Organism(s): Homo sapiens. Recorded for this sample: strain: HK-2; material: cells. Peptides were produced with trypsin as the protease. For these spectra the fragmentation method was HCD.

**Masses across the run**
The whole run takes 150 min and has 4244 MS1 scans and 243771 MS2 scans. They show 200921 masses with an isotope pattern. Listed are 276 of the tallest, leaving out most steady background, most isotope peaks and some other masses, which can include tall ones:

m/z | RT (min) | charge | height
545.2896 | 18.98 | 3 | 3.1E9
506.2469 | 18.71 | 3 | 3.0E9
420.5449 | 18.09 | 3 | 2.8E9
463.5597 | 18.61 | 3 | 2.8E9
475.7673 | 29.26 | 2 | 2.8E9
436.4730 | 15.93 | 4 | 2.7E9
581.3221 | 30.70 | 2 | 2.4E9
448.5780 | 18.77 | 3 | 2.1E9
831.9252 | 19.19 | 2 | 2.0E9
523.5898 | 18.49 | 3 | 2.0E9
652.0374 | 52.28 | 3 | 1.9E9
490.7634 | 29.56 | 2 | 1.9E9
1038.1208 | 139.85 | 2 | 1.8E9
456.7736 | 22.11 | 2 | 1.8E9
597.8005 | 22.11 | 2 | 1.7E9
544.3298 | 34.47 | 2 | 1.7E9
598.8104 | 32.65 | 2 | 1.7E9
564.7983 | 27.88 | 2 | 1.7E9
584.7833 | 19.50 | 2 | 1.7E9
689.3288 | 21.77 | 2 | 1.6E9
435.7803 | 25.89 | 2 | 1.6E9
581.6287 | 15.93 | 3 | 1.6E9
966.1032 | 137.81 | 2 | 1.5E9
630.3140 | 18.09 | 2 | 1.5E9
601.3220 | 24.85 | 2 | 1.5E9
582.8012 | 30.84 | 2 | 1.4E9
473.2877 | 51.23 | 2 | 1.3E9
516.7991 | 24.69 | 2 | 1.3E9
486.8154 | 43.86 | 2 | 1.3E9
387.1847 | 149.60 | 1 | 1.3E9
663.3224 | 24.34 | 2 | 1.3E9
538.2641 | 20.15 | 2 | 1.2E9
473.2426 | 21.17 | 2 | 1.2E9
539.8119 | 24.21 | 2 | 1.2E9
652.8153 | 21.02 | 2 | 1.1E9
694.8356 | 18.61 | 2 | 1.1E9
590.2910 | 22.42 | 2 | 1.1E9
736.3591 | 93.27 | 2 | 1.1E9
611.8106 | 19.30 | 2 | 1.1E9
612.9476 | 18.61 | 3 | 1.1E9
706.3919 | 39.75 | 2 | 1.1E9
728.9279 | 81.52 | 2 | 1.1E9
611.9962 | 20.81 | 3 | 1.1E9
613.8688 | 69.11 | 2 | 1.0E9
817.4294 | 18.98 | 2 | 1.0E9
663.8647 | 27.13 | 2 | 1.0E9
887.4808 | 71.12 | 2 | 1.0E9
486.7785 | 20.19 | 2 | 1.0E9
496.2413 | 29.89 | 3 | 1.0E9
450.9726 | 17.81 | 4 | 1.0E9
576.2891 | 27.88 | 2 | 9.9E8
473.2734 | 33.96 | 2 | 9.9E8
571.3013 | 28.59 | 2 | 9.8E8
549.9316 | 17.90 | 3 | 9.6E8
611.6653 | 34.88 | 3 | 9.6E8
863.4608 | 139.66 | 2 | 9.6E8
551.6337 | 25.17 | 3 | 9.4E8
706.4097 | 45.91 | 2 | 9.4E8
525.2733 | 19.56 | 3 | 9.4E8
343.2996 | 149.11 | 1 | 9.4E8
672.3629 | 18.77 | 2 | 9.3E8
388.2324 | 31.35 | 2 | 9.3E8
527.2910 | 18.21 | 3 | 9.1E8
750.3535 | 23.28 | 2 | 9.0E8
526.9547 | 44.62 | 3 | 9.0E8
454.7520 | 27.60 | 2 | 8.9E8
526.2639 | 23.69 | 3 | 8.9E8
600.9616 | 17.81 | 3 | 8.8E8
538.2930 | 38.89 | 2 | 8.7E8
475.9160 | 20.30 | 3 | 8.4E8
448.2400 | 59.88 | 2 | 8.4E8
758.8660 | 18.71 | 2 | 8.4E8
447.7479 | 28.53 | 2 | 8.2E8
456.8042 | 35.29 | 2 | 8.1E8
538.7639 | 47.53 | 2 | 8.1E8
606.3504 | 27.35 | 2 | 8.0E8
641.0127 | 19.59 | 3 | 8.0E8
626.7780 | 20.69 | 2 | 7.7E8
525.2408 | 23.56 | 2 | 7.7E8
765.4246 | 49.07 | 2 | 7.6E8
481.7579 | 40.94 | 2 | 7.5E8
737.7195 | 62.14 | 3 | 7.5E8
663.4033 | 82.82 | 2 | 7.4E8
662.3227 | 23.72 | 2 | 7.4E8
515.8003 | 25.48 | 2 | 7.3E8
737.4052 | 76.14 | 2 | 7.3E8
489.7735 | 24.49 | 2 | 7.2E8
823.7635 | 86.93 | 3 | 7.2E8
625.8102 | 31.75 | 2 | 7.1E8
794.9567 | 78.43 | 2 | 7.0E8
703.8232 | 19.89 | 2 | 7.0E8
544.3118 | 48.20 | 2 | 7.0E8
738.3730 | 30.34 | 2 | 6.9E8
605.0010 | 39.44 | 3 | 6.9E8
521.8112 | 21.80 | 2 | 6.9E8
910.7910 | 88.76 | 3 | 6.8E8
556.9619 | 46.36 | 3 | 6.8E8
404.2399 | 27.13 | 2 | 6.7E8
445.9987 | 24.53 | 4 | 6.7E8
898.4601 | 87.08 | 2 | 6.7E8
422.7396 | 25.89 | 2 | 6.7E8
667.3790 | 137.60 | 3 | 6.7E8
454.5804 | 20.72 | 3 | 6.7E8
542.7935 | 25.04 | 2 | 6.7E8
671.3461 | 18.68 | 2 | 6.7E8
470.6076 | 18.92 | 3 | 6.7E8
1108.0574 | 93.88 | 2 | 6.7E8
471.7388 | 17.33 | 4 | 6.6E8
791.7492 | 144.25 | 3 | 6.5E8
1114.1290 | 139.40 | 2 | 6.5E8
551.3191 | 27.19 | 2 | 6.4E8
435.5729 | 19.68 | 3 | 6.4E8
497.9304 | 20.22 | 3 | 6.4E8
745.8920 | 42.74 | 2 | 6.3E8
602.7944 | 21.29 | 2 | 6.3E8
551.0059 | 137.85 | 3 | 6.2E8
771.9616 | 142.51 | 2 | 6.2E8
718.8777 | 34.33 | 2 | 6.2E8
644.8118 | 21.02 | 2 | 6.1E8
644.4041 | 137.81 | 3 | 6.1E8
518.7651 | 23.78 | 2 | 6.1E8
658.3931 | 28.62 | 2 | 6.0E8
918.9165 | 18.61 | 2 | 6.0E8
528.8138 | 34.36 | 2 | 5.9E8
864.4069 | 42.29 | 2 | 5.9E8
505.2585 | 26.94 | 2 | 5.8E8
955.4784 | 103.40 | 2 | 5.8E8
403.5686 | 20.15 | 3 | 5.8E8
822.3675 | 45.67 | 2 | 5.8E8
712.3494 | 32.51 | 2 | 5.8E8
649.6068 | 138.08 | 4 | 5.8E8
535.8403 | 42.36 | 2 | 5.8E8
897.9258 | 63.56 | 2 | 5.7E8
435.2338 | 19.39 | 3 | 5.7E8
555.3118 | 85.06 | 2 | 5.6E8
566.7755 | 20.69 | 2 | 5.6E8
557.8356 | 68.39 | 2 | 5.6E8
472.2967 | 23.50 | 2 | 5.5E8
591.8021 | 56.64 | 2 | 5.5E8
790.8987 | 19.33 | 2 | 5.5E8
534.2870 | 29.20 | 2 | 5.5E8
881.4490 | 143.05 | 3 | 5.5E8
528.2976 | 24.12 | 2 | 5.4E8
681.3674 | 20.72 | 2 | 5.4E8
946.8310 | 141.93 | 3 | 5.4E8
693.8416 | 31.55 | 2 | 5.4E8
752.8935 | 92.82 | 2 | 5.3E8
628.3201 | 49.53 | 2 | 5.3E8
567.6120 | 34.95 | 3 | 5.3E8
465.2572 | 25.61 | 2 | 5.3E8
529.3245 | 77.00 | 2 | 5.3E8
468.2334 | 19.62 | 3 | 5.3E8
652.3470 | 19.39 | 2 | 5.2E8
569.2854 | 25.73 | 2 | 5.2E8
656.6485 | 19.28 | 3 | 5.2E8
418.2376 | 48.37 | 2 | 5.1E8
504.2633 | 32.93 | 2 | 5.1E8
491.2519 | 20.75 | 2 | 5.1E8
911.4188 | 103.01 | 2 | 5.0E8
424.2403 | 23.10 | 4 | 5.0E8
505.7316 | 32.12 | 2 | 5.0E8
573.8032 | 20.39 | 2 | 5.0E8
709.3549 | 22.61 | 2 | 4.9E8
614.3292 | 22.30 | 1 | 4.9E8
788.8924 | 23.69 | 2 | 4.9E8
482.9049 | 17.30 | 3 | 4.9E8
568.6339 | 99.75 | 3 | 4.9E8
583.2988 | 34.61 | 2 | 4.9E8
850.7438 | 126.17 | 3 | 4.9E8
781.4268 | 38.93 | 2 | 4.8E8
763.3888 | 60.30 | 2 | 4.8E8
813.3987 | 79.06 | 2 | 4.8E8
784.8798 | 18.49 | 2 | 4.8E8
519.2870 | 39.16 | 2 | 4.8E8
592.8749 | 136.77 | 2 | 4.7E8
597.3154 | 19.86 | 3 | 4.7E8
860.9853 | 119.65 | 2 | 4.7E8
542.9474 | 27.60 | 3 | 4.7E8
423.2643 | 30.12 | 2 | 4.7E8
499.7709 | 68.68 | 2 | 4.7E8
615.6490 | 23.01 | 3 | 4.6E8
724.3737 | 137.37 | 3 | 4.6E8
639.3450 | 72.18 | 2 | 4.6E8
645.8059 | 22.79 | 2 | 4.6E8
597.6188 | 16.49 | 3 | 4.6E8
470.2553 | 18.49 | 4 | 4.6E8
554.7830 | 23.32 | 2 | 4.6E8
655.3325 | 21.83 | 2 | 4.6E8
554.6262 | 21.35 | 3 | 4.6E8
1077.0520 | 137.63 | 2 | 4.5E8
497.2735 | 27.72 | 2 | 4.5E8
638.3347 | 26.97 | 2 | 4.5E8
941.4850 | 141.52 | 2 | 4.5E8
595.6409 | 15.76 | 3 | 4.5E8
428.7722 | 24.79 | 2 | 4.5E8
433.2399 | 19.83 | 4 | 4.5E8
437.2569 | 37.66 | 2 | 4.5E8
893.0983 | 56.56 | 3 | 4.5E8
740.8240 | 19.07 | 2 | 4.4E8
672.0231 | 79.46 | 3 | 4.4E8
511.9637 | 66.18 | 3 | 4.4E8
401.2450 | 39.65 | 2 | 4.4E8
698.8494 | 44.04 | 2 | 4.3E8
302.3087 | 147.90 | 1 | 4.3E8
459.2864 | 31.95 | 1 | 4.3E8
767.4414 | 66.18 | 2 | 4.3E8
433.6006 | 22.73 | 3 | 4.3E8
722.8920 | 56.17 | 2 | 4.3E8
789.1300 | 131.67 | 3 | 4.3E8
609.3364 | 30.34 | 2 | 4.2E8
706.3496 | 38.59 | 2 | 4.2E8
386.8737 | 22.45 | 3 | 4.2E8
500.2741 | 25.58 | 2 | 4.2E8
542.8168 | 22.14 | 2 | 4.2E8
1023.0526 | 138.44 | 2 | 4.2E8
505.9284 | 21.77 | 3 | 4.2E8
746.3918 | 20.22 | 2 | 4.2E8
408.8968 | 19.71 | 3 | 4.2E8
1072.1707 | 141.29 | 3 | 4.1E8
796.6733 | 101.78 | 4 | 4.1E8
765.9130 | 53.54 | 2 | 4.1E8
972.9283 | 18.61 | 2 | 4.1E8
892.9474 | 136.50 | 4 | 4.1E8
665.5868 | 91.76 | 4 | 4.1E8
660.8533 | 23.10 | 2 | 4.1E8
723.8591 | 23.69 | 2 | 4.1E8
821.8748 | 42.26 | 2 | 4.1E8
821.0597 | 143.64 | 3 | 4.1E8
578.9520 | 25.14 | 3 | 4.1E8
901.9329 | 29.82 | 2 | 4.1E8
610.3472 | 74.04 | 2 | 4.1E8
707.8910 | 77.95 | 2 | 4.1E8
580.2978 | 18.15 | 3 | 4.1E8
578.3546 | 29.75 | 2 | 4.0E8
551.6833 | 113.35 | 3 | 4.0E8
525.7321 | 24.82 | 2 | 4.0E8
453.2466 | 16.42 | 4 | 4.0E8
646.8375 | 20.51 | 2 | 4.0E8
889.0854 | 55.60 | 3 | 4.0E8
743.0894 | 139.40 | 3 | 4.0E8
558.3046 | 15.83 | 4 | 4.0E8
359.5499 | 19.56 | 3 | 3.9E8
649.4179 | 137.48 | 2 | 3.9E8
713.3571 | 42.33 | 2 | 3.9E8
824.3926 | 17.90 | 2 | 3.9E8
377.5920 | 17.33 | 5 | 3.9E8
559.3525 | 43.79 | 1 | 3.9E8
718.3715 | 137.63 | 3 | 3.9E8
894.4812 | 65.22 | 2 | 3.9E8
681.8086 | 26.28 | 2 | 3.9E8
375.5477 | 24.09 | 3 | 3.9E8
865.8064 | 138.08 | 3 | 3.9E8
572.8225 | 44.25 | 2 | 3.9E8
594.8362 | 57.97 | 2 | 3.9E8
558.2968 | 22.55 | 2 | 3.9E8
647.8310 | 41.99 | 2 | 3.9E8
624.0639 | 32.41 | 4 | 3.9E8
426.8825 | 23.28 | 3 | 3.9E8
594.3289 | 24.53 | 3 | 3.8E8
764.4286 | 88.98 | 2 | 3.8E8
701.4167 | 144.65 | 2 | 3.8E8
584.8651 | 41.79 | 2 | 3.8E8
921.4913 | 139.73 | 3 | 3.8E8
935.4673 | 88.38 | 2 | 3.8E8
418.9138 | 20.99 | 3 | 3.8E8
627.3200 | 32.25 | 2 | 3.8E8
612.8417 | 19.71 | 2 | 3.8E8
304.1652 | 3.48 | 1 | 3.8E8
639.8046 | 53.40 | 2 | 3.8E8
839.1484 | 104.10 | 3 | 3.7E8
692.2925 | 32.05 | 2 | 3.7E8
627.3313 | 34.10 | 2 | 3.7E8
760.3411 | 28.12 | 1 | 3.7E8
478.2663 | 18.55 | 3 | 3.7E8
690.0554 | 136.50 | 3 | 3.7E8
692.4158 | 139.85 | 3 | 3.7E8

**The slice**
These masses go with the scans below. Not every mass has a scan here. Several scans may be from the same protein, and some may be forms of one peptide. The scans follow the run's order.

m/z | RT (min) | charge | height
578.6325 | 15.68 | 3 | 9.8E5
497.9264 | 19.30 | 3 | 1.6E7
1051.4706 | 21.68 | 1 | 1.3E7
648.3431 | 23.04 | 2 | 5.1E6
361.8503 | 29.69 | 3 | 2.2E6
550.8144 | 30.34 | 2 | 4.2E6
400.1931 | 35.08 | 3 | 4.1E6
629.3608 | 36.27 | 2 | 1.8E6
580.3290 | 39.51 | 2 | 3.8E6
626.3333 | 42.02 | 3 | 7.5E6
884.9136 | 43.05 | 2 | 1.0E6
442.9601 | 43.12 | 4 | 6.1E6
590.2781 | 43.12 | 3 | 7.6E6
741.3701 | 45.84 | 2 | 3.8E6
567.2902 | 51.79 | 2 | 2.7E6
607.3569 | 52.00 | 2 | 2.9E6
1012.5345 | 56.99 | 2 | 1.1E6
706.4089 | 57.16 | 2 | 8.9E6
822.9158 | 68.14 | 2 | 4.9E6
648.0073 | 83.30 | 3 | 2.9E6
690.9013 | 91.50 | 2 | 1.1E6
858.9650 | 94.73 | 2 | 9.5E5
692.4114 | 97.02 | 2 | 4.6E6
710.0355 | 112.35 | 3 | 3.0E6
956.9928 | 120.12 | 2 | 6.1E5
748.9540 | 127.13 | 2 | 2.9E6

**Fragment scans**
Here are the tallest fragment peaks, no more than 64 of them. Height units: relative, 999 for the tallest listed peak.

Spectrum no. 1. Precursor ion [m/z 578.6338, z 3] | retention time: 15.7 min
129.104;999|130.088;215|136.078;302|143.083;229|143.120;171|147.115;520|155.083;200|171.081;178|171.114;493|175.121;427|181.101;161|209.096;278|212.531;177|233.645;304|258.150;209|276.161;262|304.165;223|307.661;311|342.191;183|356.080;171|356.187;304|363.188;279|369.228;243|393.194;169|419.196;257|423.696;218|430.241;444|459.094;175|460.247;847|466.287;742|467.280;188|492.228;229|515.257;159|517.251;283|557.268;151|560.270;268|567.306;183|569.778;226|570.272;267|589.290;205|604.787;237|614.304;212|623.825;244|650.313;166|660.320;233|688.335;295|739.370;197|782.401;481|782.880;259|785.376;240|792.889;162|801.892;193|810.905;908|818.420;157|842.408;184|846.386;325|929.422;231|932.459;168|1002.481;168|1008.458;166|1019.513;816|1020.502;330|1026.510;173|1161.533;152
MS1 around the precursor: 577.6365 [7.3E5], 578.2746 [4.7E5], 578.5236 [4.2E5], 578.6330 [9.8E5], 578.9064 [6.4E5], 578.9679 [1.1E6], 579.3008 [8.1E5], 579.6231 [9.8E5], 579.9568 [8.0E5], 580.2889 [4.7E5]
Proposed peptide: IGSTENISNTKEPSEK, probability 0.99
Source protein: E3 ubiquitin-protein ligase RBBP6 (RBBP6, Q7Z6E9)
Fragment assignments: y1-H2O+ at 129.104, y1-NH3+ at 130.088, a2+ at 143.120, y1+ at 147.115, b2+ at 171.114, b3+ at 258.150, y2+ at 276.161, y3+ at 363.188, y4+ at 460.247, y5+ at 589.290, y11++ at 623.825, y12++ at 688.335, y14++ at 782.401, b8-NH3+ at 785.376, y15-H2O++ at 801.892, y15++ at 810.905, y7+ at 818.420, y8+ at 932.459, y9-NH3+ at 1002.481, y9+ at 1019.513

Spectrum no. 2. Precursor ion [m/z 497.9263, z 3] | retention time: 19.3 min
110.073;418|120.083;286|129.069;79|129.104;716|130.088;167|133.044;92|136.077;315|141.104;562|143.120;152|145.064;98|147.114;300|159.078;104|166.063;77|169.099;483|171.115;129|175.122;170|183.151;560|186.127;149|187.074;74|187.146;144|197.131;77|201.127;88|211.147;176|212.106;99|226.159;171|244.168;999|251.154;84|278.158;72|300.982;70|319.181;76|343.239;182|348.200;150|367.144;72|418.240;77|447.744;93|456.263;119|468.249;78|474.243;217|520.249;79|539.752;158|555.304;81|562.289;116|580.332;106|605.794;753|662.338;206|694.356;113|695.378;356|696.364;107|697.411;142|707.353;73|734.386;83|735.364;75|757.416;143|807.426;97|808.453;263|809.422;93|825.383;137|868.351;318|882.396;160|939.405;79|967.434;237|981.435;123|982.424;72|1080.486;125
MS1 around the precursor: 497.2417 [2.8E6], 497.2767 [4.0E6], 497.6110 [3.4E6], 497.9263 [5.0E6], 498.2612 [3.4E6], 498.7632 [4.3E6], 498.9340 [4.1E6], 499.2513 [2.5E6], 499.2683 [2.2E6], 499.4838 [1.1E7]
Proposed peptide: APISGGDHAEVDVPK, probability 0.99
Source protein: Tenascin (TNC, P24821)
Fragment assignments: imm(H) at 110.073, y1-H2O+ at 129.104, y1-NH3+ at 130.088, a2+ at 141.104, y1+ at 147.114, b2+ at 169.099, y2-H2O+ at 226.159, y2+ at 244.168, y3+ at 343.239, y8++ at 447.744, y14+++ at 474.243, y12++ at 605.794, y13++ at 662.338, y7+ at 757.416

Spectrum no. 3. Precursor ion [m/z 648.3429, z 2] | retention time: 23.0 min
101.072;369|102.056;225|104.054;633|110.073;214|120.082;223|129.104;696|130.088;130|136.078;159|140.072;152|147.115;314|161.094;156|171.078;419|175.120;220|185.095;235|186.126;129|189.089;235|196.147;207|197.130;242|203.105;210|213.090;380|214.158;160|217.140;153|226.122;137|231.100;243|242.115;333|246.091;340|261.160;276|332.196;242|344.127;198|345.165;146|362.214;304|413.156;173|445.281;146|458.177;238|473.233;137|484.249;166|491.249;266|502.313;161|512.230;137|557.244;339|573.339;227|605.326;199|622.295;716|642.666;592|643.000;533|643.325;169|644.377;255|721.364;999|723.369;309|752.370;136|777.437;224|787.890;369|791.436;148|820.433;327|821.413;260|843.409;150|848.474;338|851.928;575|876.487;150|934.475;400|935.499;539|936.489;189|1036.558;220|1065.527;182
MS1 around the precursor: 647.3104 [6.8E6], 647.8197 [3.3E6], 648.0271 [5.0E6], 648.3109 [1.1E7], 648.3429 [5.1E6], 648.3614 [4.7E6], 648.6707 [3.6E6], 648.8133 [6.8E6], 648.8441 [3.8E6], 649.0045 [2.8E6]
Proposed peptide: STATSGFAGAIGQK, probability 0.99
Source protein: Peroxisomal multifunctional enzyme type 2 (HSD17B4, P51659)
Fragment assignments: imm(Q) at 101.072, imm(F) at 120.082, y1-H2O+ at 129.104, y1-NH3+ at 130.088, y1+ at 147.115, a2+ at 161.094, b2-H2O+ at 171.078, b2+ at 189.089, b3-H2O+ at 242.115, y3+ at 332.196, y4+ at 445.281, y6+ at 573.339, y7+ at 644.377, y8+ at 791.436, y9+ at 848.474, y10+ at 935.499, y11+ at 1036.558

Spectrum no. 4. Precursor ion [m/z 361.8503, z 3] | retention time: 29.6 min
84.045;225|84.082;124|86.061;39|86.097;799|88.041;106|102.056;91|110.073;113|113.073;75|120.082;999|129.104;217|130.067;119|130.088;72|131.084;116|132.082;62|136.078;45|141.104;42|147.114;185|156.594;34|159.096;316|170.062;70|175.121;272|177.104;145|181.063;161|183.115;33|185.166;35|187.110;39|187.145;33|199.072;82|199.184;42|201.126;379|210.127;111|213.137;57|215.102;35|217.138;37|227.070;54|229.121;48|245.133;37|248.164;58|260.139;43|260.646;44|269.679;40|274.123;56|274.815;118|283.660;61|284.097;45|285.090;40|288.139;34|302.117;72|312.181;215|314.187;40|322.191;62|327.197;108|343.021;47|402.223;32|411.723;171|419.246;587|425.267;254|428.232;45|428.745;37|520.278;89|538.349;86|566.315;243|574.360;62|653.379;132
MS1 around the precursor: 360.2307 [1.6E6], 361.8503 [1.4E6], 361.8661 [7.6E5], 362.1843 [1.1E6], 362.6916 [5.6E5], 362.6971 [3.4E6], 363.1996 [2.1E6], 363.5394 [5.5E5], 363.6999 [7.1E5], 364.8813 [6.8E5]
Proposed peptide: EDWDIIHR, probability 0.98
Source protein: Peroxisomal multifunctional enzyme type 2 (HSD17B4, P51659)
Fragment assignments: imm(E-H2O) at 84.045, imm(L/I) at 86.097, imm(D) at 88.041, a1+ at 102.056, imm(H) at 110.073, y2++ at 156.594, imm(W) at 159.096, y1+ at 175.121, y3++ at 213.137, b2-H2O+ at 227.070, y4++ at 269.679, y2+ at 312.181, y5++ at 327.197, y6-NH3++ at 411.723, y3+ at 425.267, y4+ at 538.349, y5+ at 653.379

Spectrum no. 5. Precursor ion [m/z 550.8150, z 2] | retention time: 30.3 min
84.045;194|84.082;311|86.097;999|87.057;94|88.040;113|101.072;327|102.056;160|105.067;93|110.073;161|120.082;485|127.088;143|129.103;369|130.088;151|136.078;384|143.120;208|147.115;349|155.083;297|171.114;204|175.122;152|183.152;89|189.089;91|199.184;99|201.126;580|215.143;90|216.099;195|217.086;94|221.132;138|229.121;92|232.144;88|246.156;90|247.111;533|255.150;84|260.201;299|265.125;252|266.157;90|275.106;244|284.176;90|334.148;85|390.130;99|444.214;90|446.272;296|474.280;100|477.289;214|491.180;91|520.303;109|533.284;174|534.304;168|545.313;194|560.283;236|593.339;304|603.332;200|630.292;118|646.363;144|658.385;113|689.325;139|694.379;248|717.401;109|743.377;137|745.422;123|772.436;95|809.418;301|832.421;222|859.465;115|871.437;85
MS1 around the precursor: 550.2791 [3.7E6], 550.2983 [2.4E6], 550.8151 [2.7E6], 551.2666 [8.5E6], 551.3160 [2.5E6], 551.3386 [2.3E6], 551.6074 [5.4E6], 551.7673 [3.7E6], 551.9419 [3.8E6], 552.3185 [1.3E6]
Proposed peptide: GLANSLAIEGR, probability 0.90
Source protein: Peroxisomal multifunctional enzyme type 2 (HSD17B4, P51659)
Fragment assignments: imm(E-H2O) at 84.045, imm(L/I) at 86.097, imm(N) at 87.057, imm(E) at 102.056, a2+ at 143.120, b2+ at 171.114, y1+ at 175.122, y2+ at 232.144, y5+ at 545.313, y6+ at 658.385, y7+ at 745.422, y8+ at 859.465

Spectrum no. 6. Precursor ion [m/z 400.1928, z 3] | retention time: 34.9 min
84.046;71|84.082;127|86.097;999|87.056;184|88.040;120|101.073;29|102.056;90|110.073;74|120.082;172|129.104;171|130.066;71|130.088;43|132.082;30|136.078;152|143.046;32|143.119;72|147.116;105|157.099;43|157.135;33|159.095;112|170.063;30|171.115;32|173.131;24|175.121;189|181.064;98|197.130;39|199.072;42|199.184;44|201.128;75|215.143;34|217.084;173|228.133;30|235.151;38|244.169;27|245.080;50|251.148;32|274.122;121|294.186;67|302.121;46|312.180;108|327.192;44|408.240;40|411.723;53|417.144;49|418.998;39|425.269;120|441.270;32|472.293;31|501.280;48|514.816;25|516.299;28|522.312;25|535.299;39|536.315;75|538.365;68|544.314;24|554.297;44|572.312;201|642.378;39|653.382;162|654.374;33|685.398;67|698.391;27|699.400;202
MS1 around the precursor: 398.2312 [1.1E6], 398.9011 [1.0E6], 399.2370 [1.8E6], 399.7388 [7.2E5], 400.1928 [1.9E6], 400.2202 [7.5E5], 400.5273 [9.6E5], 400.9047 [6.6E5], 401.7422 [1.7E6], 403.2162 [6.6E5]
Against scan 4, this peptide measures about 115.03 Da heavier. Shared peaks include that scan's y1+, y2+, y3+, y5+ and y5++.
Proposed peptide: DEDWDIIHR, probability 0.95
Source protein: Peroxisomal multifunctional enzyme type 2 (HSD17B4, P51659)
Fragment assignments: imm(E-H2O) at 84.046, imm(L/I) at 86.097, a1+ at 88.040, imm(E) at 102.056, imm(H) at 110.073, imm(W) at 159.095, y1+ at 175.121, a2+ at 217.084, b2+ at 245.080, y2+ at 312.180, y5++ at 327.192, y3-NH3+ at 408.240, y6-NH3++ at 411.723, internal DWD at 417.144, y3+ at 425.269, y5+ at 653.382

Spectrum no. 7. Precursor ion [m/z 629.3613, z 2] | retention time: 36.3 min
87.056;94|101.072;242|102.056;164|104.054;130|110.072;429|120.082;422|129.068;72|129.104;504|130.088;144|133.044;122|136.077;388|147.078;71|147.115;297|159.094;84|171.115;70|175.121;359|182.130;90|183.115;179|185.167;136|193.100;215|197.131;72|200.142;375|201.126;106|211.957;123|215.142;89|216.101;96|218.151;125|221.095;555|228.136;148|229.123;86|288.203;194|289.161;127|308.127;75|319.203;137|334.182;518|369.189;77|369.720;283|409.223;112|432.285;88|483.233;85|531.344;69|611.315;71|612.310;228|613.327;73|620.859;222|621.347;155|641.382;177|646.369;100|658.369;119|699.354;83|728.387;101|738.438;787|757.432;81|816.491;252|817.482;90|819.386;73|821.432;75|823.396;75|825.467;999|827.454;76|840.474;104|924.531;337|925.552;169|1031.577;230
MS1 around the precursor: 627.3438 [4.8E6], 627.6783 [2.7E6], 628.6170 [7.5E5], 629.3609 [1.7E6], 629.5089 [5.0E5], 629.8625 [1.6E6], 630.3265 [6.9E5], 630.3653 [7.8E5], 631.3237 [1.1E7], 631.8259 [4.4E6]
Proposed peptide: GYLVSPPQQIR, probability 0.99
Source protein: E3 ubiquitin-protein ligase RBBP6 (RBBP6, Q7Z6E9)
Fragment assignments: imm(Q) at 101.072, imm(Y) at 136.077, y1+ at 175.121, a2+ at 193.100, b2+ at 221.095, y2+ at 288.203, b3+ at 334.182, y6++ at 369.720, y5+ at 641.382, y6+ at 738.438, y7+ at 825.467, y8+ at 924.531

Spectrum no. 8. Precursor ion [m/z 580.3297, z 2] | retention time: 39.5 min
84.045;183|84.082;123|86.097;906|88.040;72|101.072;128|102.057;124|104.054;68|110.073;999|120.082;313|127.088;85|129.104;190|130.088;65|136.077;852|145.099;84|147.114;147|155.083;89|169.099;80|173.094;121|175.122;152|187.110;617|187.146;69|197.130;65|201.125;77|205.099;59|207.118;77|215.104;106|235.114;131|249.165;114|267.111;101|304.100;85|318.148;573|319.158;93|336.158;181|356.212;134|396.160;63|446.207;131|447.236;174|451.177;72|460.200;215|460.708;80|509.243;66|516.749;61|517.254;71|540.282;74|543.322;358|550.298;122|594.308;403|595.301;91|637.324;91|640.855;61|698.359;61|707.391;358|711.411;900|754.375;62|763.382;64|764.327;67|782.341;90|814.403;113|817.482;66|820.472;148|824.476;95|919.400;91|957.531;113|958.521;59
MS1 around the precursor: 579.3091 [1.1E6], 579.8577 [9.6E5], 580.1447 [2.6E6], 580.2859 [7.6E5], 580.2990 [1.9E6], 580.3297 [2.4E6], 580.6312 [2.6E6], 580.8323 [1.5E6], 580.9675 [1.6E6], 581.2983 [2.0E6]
Proposed peptide: ATYLPAPEGLK, probability 0.99
Source protein: Tenascin (TNC, P24821)
Fragment assignments: imm(E-H2O) at 84.045, imm(K-NH3) at 84.082, imm(L/I) at 86.097, imm(E) at 102.057, y1-H2O+ at 129.104, y1-NH3+ at 130.088, imm(Y) at 136.077, a2+ at 145.099, y1+ at 147.114, b2-H2O+ at 155.083, b2+ at 173.094, b3-H2O+ at 318.148, b3+ at 336.158, y7++ at 356.212, y5+ at 543.322, y7+ at 711.411

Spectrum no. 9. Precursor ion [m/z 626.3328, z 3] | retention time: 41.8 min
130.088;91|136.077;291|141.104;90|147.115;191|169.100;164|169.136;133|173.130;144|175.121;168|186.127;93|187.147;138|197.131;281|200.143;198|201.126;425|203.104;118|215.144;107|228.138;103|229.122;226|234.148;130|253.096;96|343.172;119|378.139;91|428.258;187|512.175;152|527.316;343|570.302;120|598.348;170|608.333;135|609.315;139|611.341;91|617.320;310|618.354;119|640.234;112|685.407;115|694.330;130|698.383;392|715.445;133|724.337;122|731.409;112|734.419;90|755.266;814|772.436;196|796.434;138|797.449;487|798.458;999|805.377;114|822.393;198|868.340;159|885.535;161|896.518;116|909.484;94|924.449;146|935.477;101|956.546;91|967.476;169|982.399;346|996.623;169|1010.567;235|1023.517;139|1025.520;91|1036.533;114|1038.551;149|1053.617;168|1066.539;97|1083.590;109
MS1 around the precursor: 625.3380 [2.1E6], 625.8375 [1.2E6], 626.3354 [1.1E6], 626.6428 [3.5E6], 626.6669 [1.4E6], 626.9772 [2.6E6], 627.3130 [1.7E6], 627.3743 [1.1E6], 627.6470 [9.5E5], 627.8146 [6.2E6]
Proposed peptide: AKPVYPGQTLQTEMWK, probability 0.85; else another sequence or form, probability 0.15
Source protein: Peroxisomal multifunctional enzyme type 2 (HSD17B4, P51659)
Fragment assignments: y1-NH3+ at 130.088, imm(Y) at 136.077, y1+ at 147.115, b2+ at 200.143, y5+ at 694.330, b13-H2O++ at 698.383, y6+ at 822.393, y7+ at 935.477, y8+ at 1036.533

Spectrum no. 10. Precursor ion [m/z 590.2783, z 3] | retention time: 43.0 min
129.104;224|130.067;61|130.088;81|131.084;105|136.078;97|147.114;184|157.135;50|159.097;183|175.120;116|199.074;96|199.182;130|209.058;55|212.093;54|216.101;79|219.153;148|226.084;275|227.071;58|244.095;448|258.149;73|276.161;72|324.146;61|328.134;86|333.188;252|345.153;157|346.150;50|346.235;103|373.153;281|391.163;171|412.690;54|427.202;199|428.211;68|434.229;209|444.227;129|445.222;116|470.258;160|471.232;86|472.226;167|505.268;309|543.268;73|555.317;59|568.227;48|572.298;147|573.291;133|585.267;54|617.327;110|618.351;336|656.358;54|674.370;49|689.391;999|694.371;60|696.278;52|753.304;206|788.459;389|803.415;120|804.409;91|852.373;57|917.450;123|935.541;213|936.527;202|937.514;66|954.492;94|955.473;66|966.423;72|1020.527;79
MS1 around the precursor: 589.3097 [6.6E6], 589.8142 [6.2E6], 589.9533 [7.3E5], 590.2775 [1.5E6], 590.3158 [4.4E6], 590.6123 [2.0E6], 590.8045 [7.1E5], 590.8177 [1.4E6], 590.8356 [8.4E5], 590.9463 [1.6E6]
Proposed peptide: DNNHSQGVNWFHWK, probability 0.90
Source protein: Tenascin (TNC, P24821)
Fragment assignments: y1-H2O+ at 129.104, y1-NH3+ at 130.088, y1+ at 147.114, y3+ at 470.258, b10-NH3++ at 568.227, y4+ at 617.327, b6+ at 696.278, b7+ at 753.304, y5+ at 803.415, b8+ at 852.373, y6+ at 917.450, b9+ at 966.423

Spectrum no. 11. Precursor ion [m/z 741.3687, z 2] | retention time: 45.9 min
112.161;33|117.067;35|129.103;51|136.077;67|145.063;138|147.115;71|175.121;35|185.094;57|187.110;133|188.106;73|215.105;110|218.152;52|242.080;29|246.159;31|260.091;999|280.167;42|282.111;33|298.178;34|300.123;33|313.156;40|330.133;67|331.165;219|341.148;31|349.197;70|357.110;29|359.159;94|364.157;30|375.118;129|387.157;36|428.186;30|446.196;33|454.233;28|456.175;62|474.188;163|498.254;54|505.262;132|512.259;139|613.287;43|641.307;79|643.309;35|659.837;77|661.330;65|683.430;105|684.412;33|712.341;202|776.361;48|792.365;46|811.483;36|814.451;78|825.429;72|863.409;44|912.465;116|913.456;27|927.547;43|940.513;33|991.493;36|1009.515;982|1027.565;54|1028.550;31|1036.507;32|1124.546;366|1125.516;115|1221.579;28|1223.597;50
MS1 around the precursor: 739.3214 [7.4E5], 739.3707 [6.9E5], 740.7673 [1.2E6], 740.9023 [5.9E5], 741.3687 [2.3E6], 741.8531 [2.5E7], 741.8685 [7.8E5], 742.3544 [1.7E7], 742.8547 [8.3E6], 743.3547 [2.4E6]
Proposed peptide: YPGQTLQTEMWK, probability 0.30; else another sequence or form, probability 0.70
Source protein: Peroxisomal multifunctional enzyme type 2 (HSD17B4, P51659), if the peptide is right
Fragment assignments: imm(Y) at 136.077, y1+ at 147.115, b4-H2O+ at 428.186, b4+ at 446.196, b6-NH3+ at 643.309, y11++ at 659.837, y8+ at 1036.507, y10+ at 1221.579

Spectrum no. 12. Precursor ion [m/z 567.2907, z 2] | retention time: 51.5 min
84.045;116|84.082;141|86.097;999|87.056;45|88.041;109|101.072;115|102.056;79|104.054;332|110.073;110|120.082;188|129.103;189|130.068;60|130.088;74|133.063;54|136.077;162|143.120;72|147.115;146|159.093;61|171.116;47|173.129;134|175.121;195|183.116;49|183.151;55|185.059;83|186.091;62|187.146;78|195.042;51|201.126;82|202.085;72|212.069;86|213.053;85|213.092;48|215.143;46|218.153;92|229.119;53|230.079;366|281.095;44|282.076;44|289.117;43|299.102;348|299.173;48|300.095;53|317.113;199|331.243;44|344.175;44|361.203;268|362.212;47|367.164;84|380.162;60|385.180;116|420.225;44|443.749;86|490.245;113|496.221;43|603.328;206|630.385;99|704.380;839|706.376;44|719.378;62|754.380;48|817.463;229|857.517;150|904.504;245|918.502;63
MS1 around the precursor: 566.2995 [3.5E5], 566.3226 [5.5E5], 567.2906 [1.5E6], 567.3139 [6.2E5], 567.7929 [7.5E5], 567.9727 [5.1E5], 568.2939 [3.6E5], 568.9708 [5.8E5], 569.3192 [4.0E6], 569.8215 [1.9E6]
Proposed peptide: DNSITLEWR, probability 0.99
Source protein: Tenascin (TNC, P24821)
Fragment assignments: imm(E-H2O) at 84.045, imm(L/I) at 86.097, imm(N) at 87.056, a1+ at 88.041, imm(E) at 102.056, imm(W) at 159.093, internal SI-CO at 173.129, y1+ at 175.121, internal SI-H2O at 183.116, internal IT-CO at 187.146, internal SI at 201.126, a2+ at 202.085, b2-H2O+ at 212.069, b2-NH3+ at 213.053, internal IT at 215.143, b2+ at 230.079, a3+ at 289.117, b3-H2O+ at 299.102, b3+ at 317.113, y2-NH3+ at 344.175, y2+ at 361.203, y7-H2O++ at 443.749, y3+ at 490.245, y4+ at 603.328, y5+ at 704.380, y6+ at 817.463, y7+ at 904.504

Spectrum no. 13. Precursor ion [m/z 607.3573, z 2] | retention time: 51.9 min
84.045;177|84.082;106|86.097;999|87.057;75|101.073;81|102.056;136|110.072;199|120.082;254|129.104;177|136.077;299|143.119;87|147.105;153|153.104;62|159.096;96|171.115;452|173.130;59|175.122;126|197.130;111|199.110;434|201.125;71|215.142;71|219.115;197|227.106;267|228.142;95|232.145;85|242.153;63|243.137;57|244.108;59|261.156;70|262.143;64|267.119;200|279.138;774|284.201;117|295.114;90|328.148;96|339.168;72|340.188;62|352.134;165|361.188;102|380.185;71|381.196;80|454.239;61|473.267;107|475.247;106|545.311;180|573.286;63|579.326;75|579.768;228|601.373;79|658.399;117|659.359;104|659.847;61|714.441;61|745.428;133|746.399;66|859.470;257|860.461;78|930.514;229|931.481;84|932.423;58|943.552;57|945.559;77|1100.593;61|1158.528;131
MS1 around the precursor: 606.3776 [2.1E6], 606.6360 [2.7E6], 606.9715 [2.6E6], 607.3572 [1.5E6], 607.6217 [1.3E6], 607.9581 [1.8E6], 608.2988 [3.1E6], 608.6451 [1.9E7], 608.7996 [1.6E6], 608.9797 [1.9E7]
Relative to scan 5, the neutral mass is about 113.08 Da heavier. The peaks in common include that scan's y1+, y2+, y5+, y6+, y7+ and y8+. Moved by the same mass: scan 5's b2+ to 284.201 (b3+ here).
Proposed peptide: LGLANSLAIEGR, probability 0.99
Source protein: Peroxisomal multifunctional enzyme type 2 (HSD17B4, P51659)
Fragment assignments: imm(E-H2O) at 84.045, imm(L/I) at 86.097, imm(N) at 87.057, imm(E) at 102.056, a2+ at 143.119, b2-H2O+ at 153.104, b2+ at 171.115, y1+ at 175.122, y2+ at 232.145, internal GLA at 242.153, b3+ at 284.201, y3+ at 361.188, y5+ at 545.311, y6+ at 658.399, y7+ at 745.428, y8+ at 859.470, y9+ at 930.514

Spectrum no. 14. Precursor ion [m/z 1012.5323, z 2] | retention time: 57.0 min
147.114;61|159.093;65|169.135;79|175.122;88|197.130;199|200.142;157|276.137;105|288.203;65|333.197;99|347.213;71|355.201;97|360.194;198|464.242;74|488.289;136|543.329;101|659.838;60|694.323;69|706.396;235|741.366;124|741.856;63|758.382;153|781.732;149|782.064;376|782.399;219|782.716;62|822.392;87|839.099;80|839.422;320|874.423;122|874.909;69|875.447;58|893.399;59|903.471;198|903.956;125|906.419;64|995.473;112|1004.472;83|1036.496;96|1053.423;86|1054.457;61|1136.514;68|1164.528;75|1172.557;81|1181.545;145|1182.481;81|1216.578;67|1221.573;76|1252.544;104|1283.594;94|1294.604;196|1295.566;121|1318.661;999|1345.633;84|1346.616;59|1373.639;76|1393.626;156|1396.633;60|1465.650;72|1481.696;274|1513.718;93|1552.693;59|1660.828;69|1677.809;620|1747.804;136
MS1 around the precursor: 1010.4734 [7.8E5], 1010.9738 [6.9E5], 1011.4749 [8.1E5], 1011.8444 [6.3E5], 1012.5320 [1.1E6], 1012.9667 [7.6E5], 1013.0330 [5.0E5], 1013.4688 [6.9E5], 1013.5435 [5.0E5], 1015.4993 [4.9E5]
Compared with scan 9, the neutral mass is about 147.07 Da heavier. The peaks in common include scan 9's y1+, y5+ and y6+. Shifted by that mass: scan 9's b2+ to 347.213 (b3+ here).
Proposed peptide: FAKPVYPGQTLQTEMWK, probability 0.99
Source protein: Peroxisomal multifunctional enzyme type 2 (HSD17B4, P51659)
Fragment assignments: y1+ at 147.114, imm(W) at 159.093, internal PV-CO at 169.135, internal PV at 197.130, internal AK at 200.142, y2+ at 333.197, b3+ at 347.213, internal PVY at 360.194, y3+ at 464.242, internal KPVY at 488.289, b5+ at 543.329, y11++ at 659.838, y5+ at 694.323, b6+ at 706.396, y12++ at 741.366, y13-NH3++ at 782.399, y6+ at 822.392, y14++ at 839.422, y15++ at 903.471, y8+ at 1036.496, y10+ at 1221.573, y11+ at 1318.661, y12+ at 1481.696, y14-NH3+ at 1660.828, y14+ at 1677.809

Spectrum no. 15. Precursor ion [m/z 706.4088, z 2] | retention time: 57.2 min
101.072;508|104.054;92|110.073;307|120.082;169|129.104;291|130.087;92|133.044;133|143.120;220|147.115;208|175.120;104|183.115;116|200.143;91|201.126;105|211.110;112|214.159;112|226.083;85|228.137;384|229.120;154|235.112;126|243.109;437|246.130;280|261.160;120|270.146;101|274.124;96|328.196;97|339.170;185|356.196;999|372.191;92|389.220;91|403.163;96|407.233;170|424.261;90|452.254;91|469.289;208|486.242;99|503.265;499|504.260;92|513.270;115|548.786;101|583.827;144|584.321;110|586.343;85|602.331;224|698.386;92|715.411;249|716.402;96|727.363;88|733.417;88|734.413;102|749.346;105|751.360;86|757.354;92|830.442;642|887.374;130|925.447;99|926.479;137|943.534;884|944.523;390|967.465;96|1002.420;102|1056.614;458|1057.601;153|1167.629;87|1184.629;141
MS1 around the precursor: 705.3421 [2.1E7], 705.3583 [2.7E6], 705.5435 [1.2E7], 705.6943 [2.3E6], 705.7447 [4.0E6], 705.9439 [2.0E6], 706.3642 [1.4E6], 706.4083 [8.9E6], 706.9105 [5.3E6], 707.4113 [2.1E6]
Proposed peptide: NLQPLMRSPISR, probability 0.85; else another sequence or form, probability 0.15
Source protein: E3 ubiquitin-protein ligase RBBP6 (RBBP6, Q7Z6E9)
Fragment assignments: imm(Q) at 101.072, imm(M) at 104.054, y1+ at 175.120, a2+ at 200.143, b2-NH3+ at 211.110, b2+ at 228.137, a3+ at 328.196, b3-NH3+ at 339.170, b3+ at 356.196, y10-H2O++ at 583.827, y10-NH3++ at 584.321, y9+ at 1056.614, y10-NH3+ at 1167.629

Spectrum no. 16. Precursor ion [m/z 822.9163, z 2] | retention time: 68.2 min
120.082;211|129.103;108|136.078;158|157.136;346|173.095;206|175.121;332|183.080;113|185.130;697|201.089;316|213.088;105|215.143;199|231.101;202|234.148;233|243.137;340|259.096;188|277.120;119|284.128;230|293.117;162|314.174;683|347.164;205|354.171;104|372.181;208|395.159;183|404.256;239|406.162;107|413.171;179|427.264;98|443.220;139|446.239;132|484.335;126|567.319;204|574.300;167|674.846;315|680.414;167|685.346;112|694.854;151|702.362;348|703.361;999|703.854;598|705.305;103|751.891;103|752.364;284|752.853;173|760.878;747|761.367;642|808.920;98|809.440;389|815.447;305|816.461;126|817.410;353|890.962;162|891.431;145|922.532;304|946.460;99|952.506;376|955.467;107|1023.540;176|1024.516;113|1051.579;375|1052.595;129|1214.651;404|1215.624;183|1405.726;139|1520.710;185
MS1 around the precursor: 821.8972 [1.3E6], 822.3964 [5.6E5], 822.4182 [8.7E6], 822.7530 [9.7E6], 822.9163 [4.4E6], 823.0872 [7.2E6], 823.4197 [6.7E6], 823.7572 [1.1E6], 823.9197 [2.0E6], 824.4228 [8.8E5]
Proposed peptide: EATEYEIELYGISK, probability 0.99
Source protein: Tenascin (TNC, P24821)
Fragment assignments: y1-H2O+ at 129.103, imm(Y) at 136.078, a2+ at 173.095, b2-H2O+ at 183.080, b2+ at 201.089, y2+ at 234.148, b3-H2O+ at 284.128, internal EIE-H2O at 354.171, internal EIE at 372.181, y4+ at 404.256, b4-H2O+ at 413.171, y5+ at 567.319, y6+ at 680.414, y7+ at 809.440, y8+ at 922.532, y9+ at 1051.579, y10+ at 1214.651

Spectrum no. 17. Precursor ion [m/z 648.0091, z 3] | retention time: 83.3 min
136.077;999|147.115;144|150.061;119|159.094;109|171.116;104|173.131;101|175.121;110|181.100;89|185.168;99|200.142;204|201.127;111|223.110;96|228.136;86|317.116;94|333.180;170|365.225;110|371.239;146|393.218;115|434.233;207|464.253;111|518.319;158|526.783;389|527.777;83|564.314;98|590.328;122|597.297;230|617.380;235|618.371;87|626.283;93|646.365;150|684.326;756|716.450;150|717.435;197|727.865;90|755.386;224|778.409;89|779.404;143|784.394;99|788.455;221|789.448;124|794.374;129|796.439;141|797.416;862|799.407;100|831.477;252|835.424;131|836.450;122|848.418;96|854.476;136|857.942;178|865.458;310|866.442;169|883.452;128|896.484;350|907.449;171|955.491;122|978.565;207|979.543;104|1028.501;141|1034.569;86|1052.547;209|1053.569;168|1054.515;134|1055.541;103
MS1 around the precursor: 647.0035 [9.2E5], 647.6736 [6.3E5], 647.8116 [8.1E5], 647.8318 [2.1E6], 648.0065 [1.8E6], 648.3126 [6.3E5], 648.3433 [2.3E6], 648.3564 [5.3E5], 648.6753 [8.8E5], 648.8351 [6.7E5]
Proposed peptide: QPAIATVDSYVISYTGEK, probability 0.99
Source protein: Tenascin (TNC, P24821)
Fragment assignments: imm(Y) at 136.077, y1+ at 147.115, internal TV-CO at 173.131, internal TV at 201.127, y3+ at 333.180, b4-NH3+ at 393.218, y4+ at 434.233, b5-NH3+ at 464.253, b6-H2O+ at 564.314, y5+ at 597.297, y6+ at 684.326, b8-H2O+ at 778.409, b8-NH3+ at 779.404, b8+ at 796.439, y7+ at 797.416, b9-H2O+ at 865.458, b9-NH3+ at 866.442, b9+ at 883.452, y8+ at 896.484, b10-H2O+ at 1028.501

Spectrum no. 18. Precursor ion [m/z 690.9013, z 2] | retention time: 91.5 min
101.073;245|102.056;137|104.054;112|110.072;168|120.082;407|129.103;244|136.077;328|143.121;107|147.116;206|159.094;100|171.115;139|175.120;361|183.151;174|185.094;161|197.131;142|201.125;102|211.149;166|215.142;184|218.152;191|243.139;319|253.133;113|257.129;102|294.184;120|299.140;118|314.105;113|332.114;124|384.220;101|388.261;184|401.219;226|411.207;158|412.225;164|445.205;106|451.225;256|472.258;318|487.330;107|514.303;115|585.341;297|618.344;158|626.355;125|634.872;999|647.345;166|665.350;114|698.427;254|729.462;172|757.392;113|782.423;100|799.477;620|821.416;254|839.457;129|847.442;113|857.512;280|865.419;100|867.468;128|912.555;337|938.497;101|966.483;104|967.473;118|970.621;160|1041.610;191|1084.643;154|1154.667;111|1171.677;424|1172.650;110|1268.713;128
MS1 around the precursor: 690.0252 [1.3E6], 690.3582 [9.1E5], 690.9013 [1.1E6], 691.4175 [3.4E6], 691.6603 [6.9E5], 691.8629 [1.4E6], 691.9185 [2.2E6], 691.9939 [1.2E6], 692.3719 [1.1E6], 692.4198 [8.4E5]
Proposed peptide: EPLEITLLAPER, probability 0.98
Source protein: Tenascin (TNC, P24821)
Fragment assignments: a1+ at 102.056, y1+ at 175.120, y3+ at 401.219, b4-H2O+ at 451.225, y4+ at 472.258, y5+ at 585.341, b6-H2O+ at 665.350, y6+ at 698.427, y7+ at 799.477, y8+ at 912.555, y9+ at 1041.610

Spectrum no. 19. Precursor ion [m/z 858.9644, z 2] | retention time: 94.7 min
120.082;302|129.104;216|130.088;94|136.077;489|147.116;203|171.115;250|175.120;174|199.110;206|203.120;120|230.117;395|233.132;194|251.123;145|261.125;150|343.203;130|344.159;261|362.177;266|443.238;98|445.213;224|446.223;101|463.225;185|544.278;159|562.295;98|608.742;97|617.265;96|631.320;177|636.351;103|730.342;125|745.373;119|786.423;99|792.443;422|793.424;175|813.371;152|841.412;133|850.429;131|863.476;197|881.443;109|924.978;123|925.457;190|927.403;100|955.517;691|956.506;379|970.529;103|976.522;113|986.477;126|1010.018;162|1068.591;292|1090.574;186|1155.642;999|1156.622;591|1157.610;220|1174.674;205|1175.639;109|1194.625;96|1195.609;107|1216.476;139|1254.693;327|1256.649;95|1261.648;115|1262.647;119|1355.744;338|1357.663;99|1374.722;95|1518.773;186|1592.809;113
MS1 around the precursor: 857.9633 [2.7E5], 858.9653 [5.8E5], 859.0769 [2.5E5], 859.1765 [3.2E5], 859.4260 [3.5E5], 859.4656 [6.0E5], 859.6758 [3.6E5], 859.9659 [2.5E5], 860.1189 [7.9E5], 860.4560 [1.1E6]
Proposed peptide: TPYTVSIYGVIQGYR, probability 0.99
Source protein: Tenascin (TNC, P24821)
Fragment assignments: imm(Y) at 136.077, a2+ at 171.115, y1+ at 175.120, b2+ at 199.110, internal PY-CO at 233.132, internal PY at 261.125, b3-H2O+ at 344.159, b3+ at 362.177, b4-H2O+ at 445.213, b4+ at 463.225, b5-H2O+ at 544.278, b5+ at 562.295, b6-H2O+ at 631.320, y5+ at 636.351, y7+ at 792.443, precursor-NH3++ at 850.429, b8+ at 925.457, y8+ at 955.517, y9+ at 1068.591, y10+ at 1155.642, b11+ at 1194.625, y11+ at 1254.693, y12+ at 1355.744

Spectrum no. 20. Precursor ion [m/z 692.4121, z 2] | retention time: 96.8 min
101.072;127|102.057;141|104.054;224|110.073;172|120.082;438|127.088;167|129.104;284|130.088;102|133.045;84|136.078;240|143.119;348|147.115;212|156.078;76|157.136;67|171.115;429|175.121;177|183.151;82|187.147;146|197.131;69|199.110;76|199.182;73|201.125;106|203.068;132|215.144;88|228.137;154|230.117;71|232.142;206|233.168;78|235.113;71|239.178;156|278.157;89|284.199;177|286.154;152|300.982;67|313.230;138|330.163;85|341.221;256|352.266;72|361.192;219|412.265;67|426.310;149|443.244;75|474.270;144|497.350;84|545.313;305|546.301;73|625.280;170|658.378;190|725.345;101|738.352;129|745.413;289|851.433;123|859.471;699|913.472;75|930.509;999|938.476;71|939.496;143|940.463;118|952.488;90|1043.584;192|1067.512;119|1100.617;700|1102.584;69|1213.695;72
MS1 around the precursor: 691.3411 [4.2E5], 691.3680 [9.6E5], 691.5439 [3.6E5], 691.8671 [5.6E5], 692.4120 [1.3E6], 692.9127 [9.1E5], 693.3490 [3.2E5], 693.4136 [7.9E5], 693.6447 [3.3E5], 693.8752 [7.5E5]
Compared with scan 13, the neutral mass is about 170.11 Da heavier. Shared peaks include scan 13's y1+, y2+, y3+, y5+, y8+ and y9+. Moved by the same mass: scan 13's b2+ to 341.221 (b4+ here).
Proposed peptide: GLLGLANSLAIEGR, probability 0.99
Source protein: Peroxisomal multifunctional enzyme type 2 (HSD17B4, P51659)
Fragment assignments: imm(E) at 102.057, a2+ at 143.119, b2+ at 171.115, y1+ at 175.121, internal SL at 201.125, y2+ at 232.142, b3+ at 284.199, b4+ at 341.221, y3+ at 361.192, y4+ at 474.270, y5+ at 545.313, y8+ at 859.471, y9-NH3+ at 913.472, y9+ at 930.509, y10+ at 1043.584, y11+ at 1100.617, y12+ at 1213.695

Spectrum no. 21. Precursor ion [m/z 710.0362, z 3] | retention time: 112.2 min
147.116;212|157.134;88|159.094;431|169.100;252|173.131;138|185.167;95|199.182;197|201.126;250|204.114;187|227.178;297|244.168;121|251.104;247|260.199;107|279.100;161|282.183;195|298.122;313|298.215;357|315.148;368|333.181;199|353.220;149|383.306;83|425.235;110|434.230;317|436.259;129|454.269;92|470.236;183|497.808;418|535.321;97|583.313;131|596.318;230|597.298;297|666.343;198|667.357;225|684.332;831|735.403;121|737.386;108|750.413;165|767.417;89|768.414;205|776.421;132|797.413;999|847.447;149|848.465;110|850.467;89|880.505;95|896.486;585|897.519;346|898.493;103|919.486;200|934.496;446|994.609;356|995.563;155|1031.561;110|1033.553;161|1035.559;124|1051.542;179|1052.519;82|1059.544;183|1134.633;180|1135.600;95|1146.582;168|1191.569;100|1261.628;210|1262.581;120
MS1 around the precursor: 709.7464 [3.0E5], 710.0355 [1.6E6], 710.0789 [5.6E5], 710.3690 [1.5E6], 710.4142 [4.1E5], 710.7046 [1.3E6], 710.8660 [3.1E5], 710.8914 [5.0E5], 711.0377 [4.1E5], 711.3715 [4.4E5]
Against scan 17, this peptide measures about 186.08 Da heavier. The peaks in common include that scan's y1+, y3+, y4+, y5+, y6+, y7+ and y8+.
Proposed peptide: WQPAIATVDSYVISYTGEK, probability 0.99
Source protein: Tenascin (TNC, P24821)
Fragment assignments: y1+ at 147.116, imm(W) at 159.094, internal PA at 169.100, internal TV-CO at 173.131, internal TV at 201.126, internal SY at 251.104, internal PAI at 282.183, b2-NH3+ at 298.122, b2+ at 315.148, y3+ at 333.181, y4+ at 434.230, internal PAIAT at 454.269, b5+ at 596.318, y5+ at 597.298, b6+ at 667.357, y6+ at 684.332, b7-H2O+ at 750.413, b7+ at 768.414, y7+ at 797.413, b8-NH3+ at 850.467, y8+ at 896.486, b10-H2O+ at 1051.542, b10-NH3+ at 1052.519, y9+ at 1059.544, y10+ at 1146.582, y11+ at 1261.628

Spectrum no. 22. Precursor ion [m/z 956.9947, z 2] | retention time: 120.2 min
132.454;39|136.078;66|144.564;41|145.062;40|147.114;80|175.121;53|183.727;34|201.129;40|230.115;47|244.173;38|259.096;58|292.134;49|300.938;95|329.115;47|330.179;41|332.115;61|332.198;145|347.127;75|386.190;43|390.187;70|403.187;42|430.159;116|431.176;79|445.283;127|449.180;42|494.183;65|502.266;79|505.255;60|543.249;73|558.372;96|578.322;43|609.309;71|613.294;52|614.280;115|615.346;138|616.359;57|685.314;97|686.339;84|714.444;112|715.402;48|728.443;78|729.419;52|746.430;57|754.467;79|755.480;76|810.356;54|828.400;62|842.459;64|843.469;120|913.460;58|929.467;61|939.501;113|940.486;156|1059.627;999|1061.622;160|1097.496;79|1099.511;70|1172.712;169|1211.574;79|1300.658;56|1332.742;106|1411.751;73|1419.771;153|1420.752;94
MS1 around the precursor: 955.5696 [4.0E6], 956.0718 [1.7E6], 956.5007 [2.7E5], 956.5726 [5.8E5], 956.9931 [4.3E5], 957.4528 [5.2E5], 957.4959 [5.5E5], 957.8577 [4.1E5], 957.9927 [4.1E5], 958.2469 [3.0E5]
Proposed peptide: GSSDFSC(cam)LPTFGVIIGQK, probability 0.99
Source protein: Peroxisomal multifunctional enzyme type 2 (HSD17B4, P51659)
Fragment assignments: b2+ at 145.062, y1+ at 147.114, b4-H2O+ at 329.115, y3+ at 332.198, b4+ at 347.127, y4+ at 445.283, b5+ at 494.183, internal PTFGV at 502.266, y5+ at 558.372, y7+ at 714.444, y10+ at 1059.627, y11+ at 1172.712, y12+ at 1332.742, y13+ at 1419.771

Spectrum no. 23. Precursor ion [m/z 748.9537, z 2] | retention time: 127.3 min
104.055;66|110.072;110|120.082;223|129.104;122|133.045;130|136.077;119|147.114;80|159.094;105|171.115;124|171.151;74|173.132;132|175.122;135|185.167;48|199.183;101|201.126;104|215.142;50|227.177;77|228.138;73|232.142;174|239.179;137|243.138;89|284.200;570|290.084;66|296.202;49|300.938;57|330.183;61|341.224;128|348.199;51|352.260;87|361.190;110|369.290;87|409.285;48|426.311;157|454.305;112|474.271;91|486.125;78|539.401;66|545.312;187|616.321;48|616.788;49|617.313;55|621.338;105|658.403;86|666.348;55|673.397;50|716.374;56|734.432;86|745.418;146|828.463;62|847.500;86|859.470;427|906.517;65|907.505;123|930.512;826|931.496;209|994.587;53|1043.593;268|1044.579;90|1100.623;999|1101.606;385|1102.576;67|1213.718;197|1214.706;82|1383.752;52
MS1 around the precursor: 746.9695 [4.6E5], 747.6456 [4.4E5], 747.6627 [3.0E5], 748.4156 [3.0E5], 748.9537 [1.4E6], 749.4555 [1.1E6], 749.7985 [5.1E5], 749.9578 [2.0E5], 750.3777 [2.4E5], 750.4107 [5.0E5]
Compared with scan 20, the neutral mass is about 113.08 Da heavier. Recurring here: that scan's y3+, y4+, y5+, y8+, y9+, y10+, y11+ and y12+. Moved by the same mass: scan 20's b2+ to 284.200 (b3+ here), b4+ to 454.305 (b5+ here).
Proposed peptide: LGLLGLANSLAIEGR, probability 0.99
Source protein: Peroxisomal multifunctional enzyme type 2 (HSD17B4, P51659)
Fragment assignments: b2+ at 171.115, internal SL-CO at 173.132, y1+ at 175.122, internal LL-CO at 199.183, internal SL at 201.126, internal IE-CO at 215.142, internal LL at 227.177, y2+ at 232.142, internal IE at 243.138, b3+ at 284.200, internal GLLG at 341.224, y3+ at 361.190, a5+ at 426.311, b5+ at 454.305, y4+ at 474.271, y5+ at 545.312, y6+ at 658.403, y7+ at 745.418, y8+ at 859.470, y9+ at 930.512, y10+ at 1043.593, y11+ at 1100.623, y12+ at 1213.718

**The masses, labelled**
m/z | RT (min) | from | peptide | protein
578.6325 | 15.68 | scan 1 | IGSTENISNTKEPSEK | RBBP6
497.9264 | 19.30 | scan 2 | APISGGDHAEVDVPK | TNC
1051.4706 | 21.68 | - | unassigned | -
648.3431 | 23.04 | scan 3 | STATSGFAGAIGQK | HSD17B4
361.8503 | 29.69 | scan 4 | EDWDIIHR | HSD17B4
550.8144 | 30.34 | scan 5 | GLANSLAIEGR | HSD17B4
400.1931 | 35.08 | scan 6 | DEDWDIIHR | HSD17B4
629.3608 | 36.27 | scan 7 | GYLVSPPQQIR | RBBP6
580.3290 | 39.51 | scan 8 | ATYLPAPEGLK | TNC
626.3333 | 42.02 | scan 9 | AKPVYPGQTLQTEMWK | HSD17B4
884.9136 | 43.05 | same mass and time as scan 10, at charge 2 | DNNHSQGVNWFHWK | TNC
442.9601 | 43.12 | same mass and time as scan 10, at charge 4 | DNNHSQGVNWFHWK | TNC
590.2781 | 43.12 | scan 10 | DNNHSQGVNWFHWK | TNC
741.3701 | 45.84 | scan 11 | YPGQTLQTEMWK (only a guess) | HSD17B4, if the peptide is right
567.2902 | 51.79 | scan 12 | DNSITLEWR | TNC
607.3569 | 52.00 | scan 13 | LGLANSLAIEGR | HSD17B4
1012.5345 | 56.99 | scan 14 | FAKPVYPGQTLQTEMWK | HSD17B4
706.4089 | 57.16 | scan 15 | NLQPLMRSPISR | RBBP6
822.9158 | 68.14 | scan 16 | EATEYEIELYGISK | TNC
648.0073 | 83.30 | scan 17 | QPAIATVDSYVISYTGEK | TNC
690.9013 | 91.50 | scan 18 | EPLEITLLAPER | TNC
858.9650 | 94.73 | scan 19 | TPYTVSIYGVIQGYR | TNC
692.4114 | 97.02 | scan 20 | GLLGLANSLAIEGR | HSD17B4
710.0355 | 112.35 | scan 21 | WQPAIATVDSYVISYTGEK | TNC
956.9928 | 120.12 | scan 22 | GSSDFSC(cam)LPTFGVIIGQK | HSD17B4
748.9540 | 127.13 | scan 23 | LGLLGLANSLAIEGR | HSD17B4

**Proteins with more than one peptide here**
- Scans 1, 7 and 15: 3 peptides of E3 ubiquitin-protein ligase RBBP6 (RBBP6, Q7Z6E9). These scans cover residues 353-364, 512-522 and 1219-1234 of its 1792 residues.
- Scans 2, 8, 10, 12, 16, 17, 18, 19 and 21: 9 peptides of Tenascin (TNC, P24821). These scans cover residues 709-719, 906-914, 928-942, 1138-1152, 1662-1673, 1682-1695, 1819-1837 and 2160-2173 of its 2201 residues.
- Scans 3, 4, 5, 6, 9, 13, 14, 20, 22 and 23: 10 peptides of Peroxisomal multifunctional enzyme type 2 (HSD17B4, P51659). These scans cover residues 113-121, 169-183, 318-331, 367-384 and 563-579 of its 736 residues. Scan 11 may belong here too.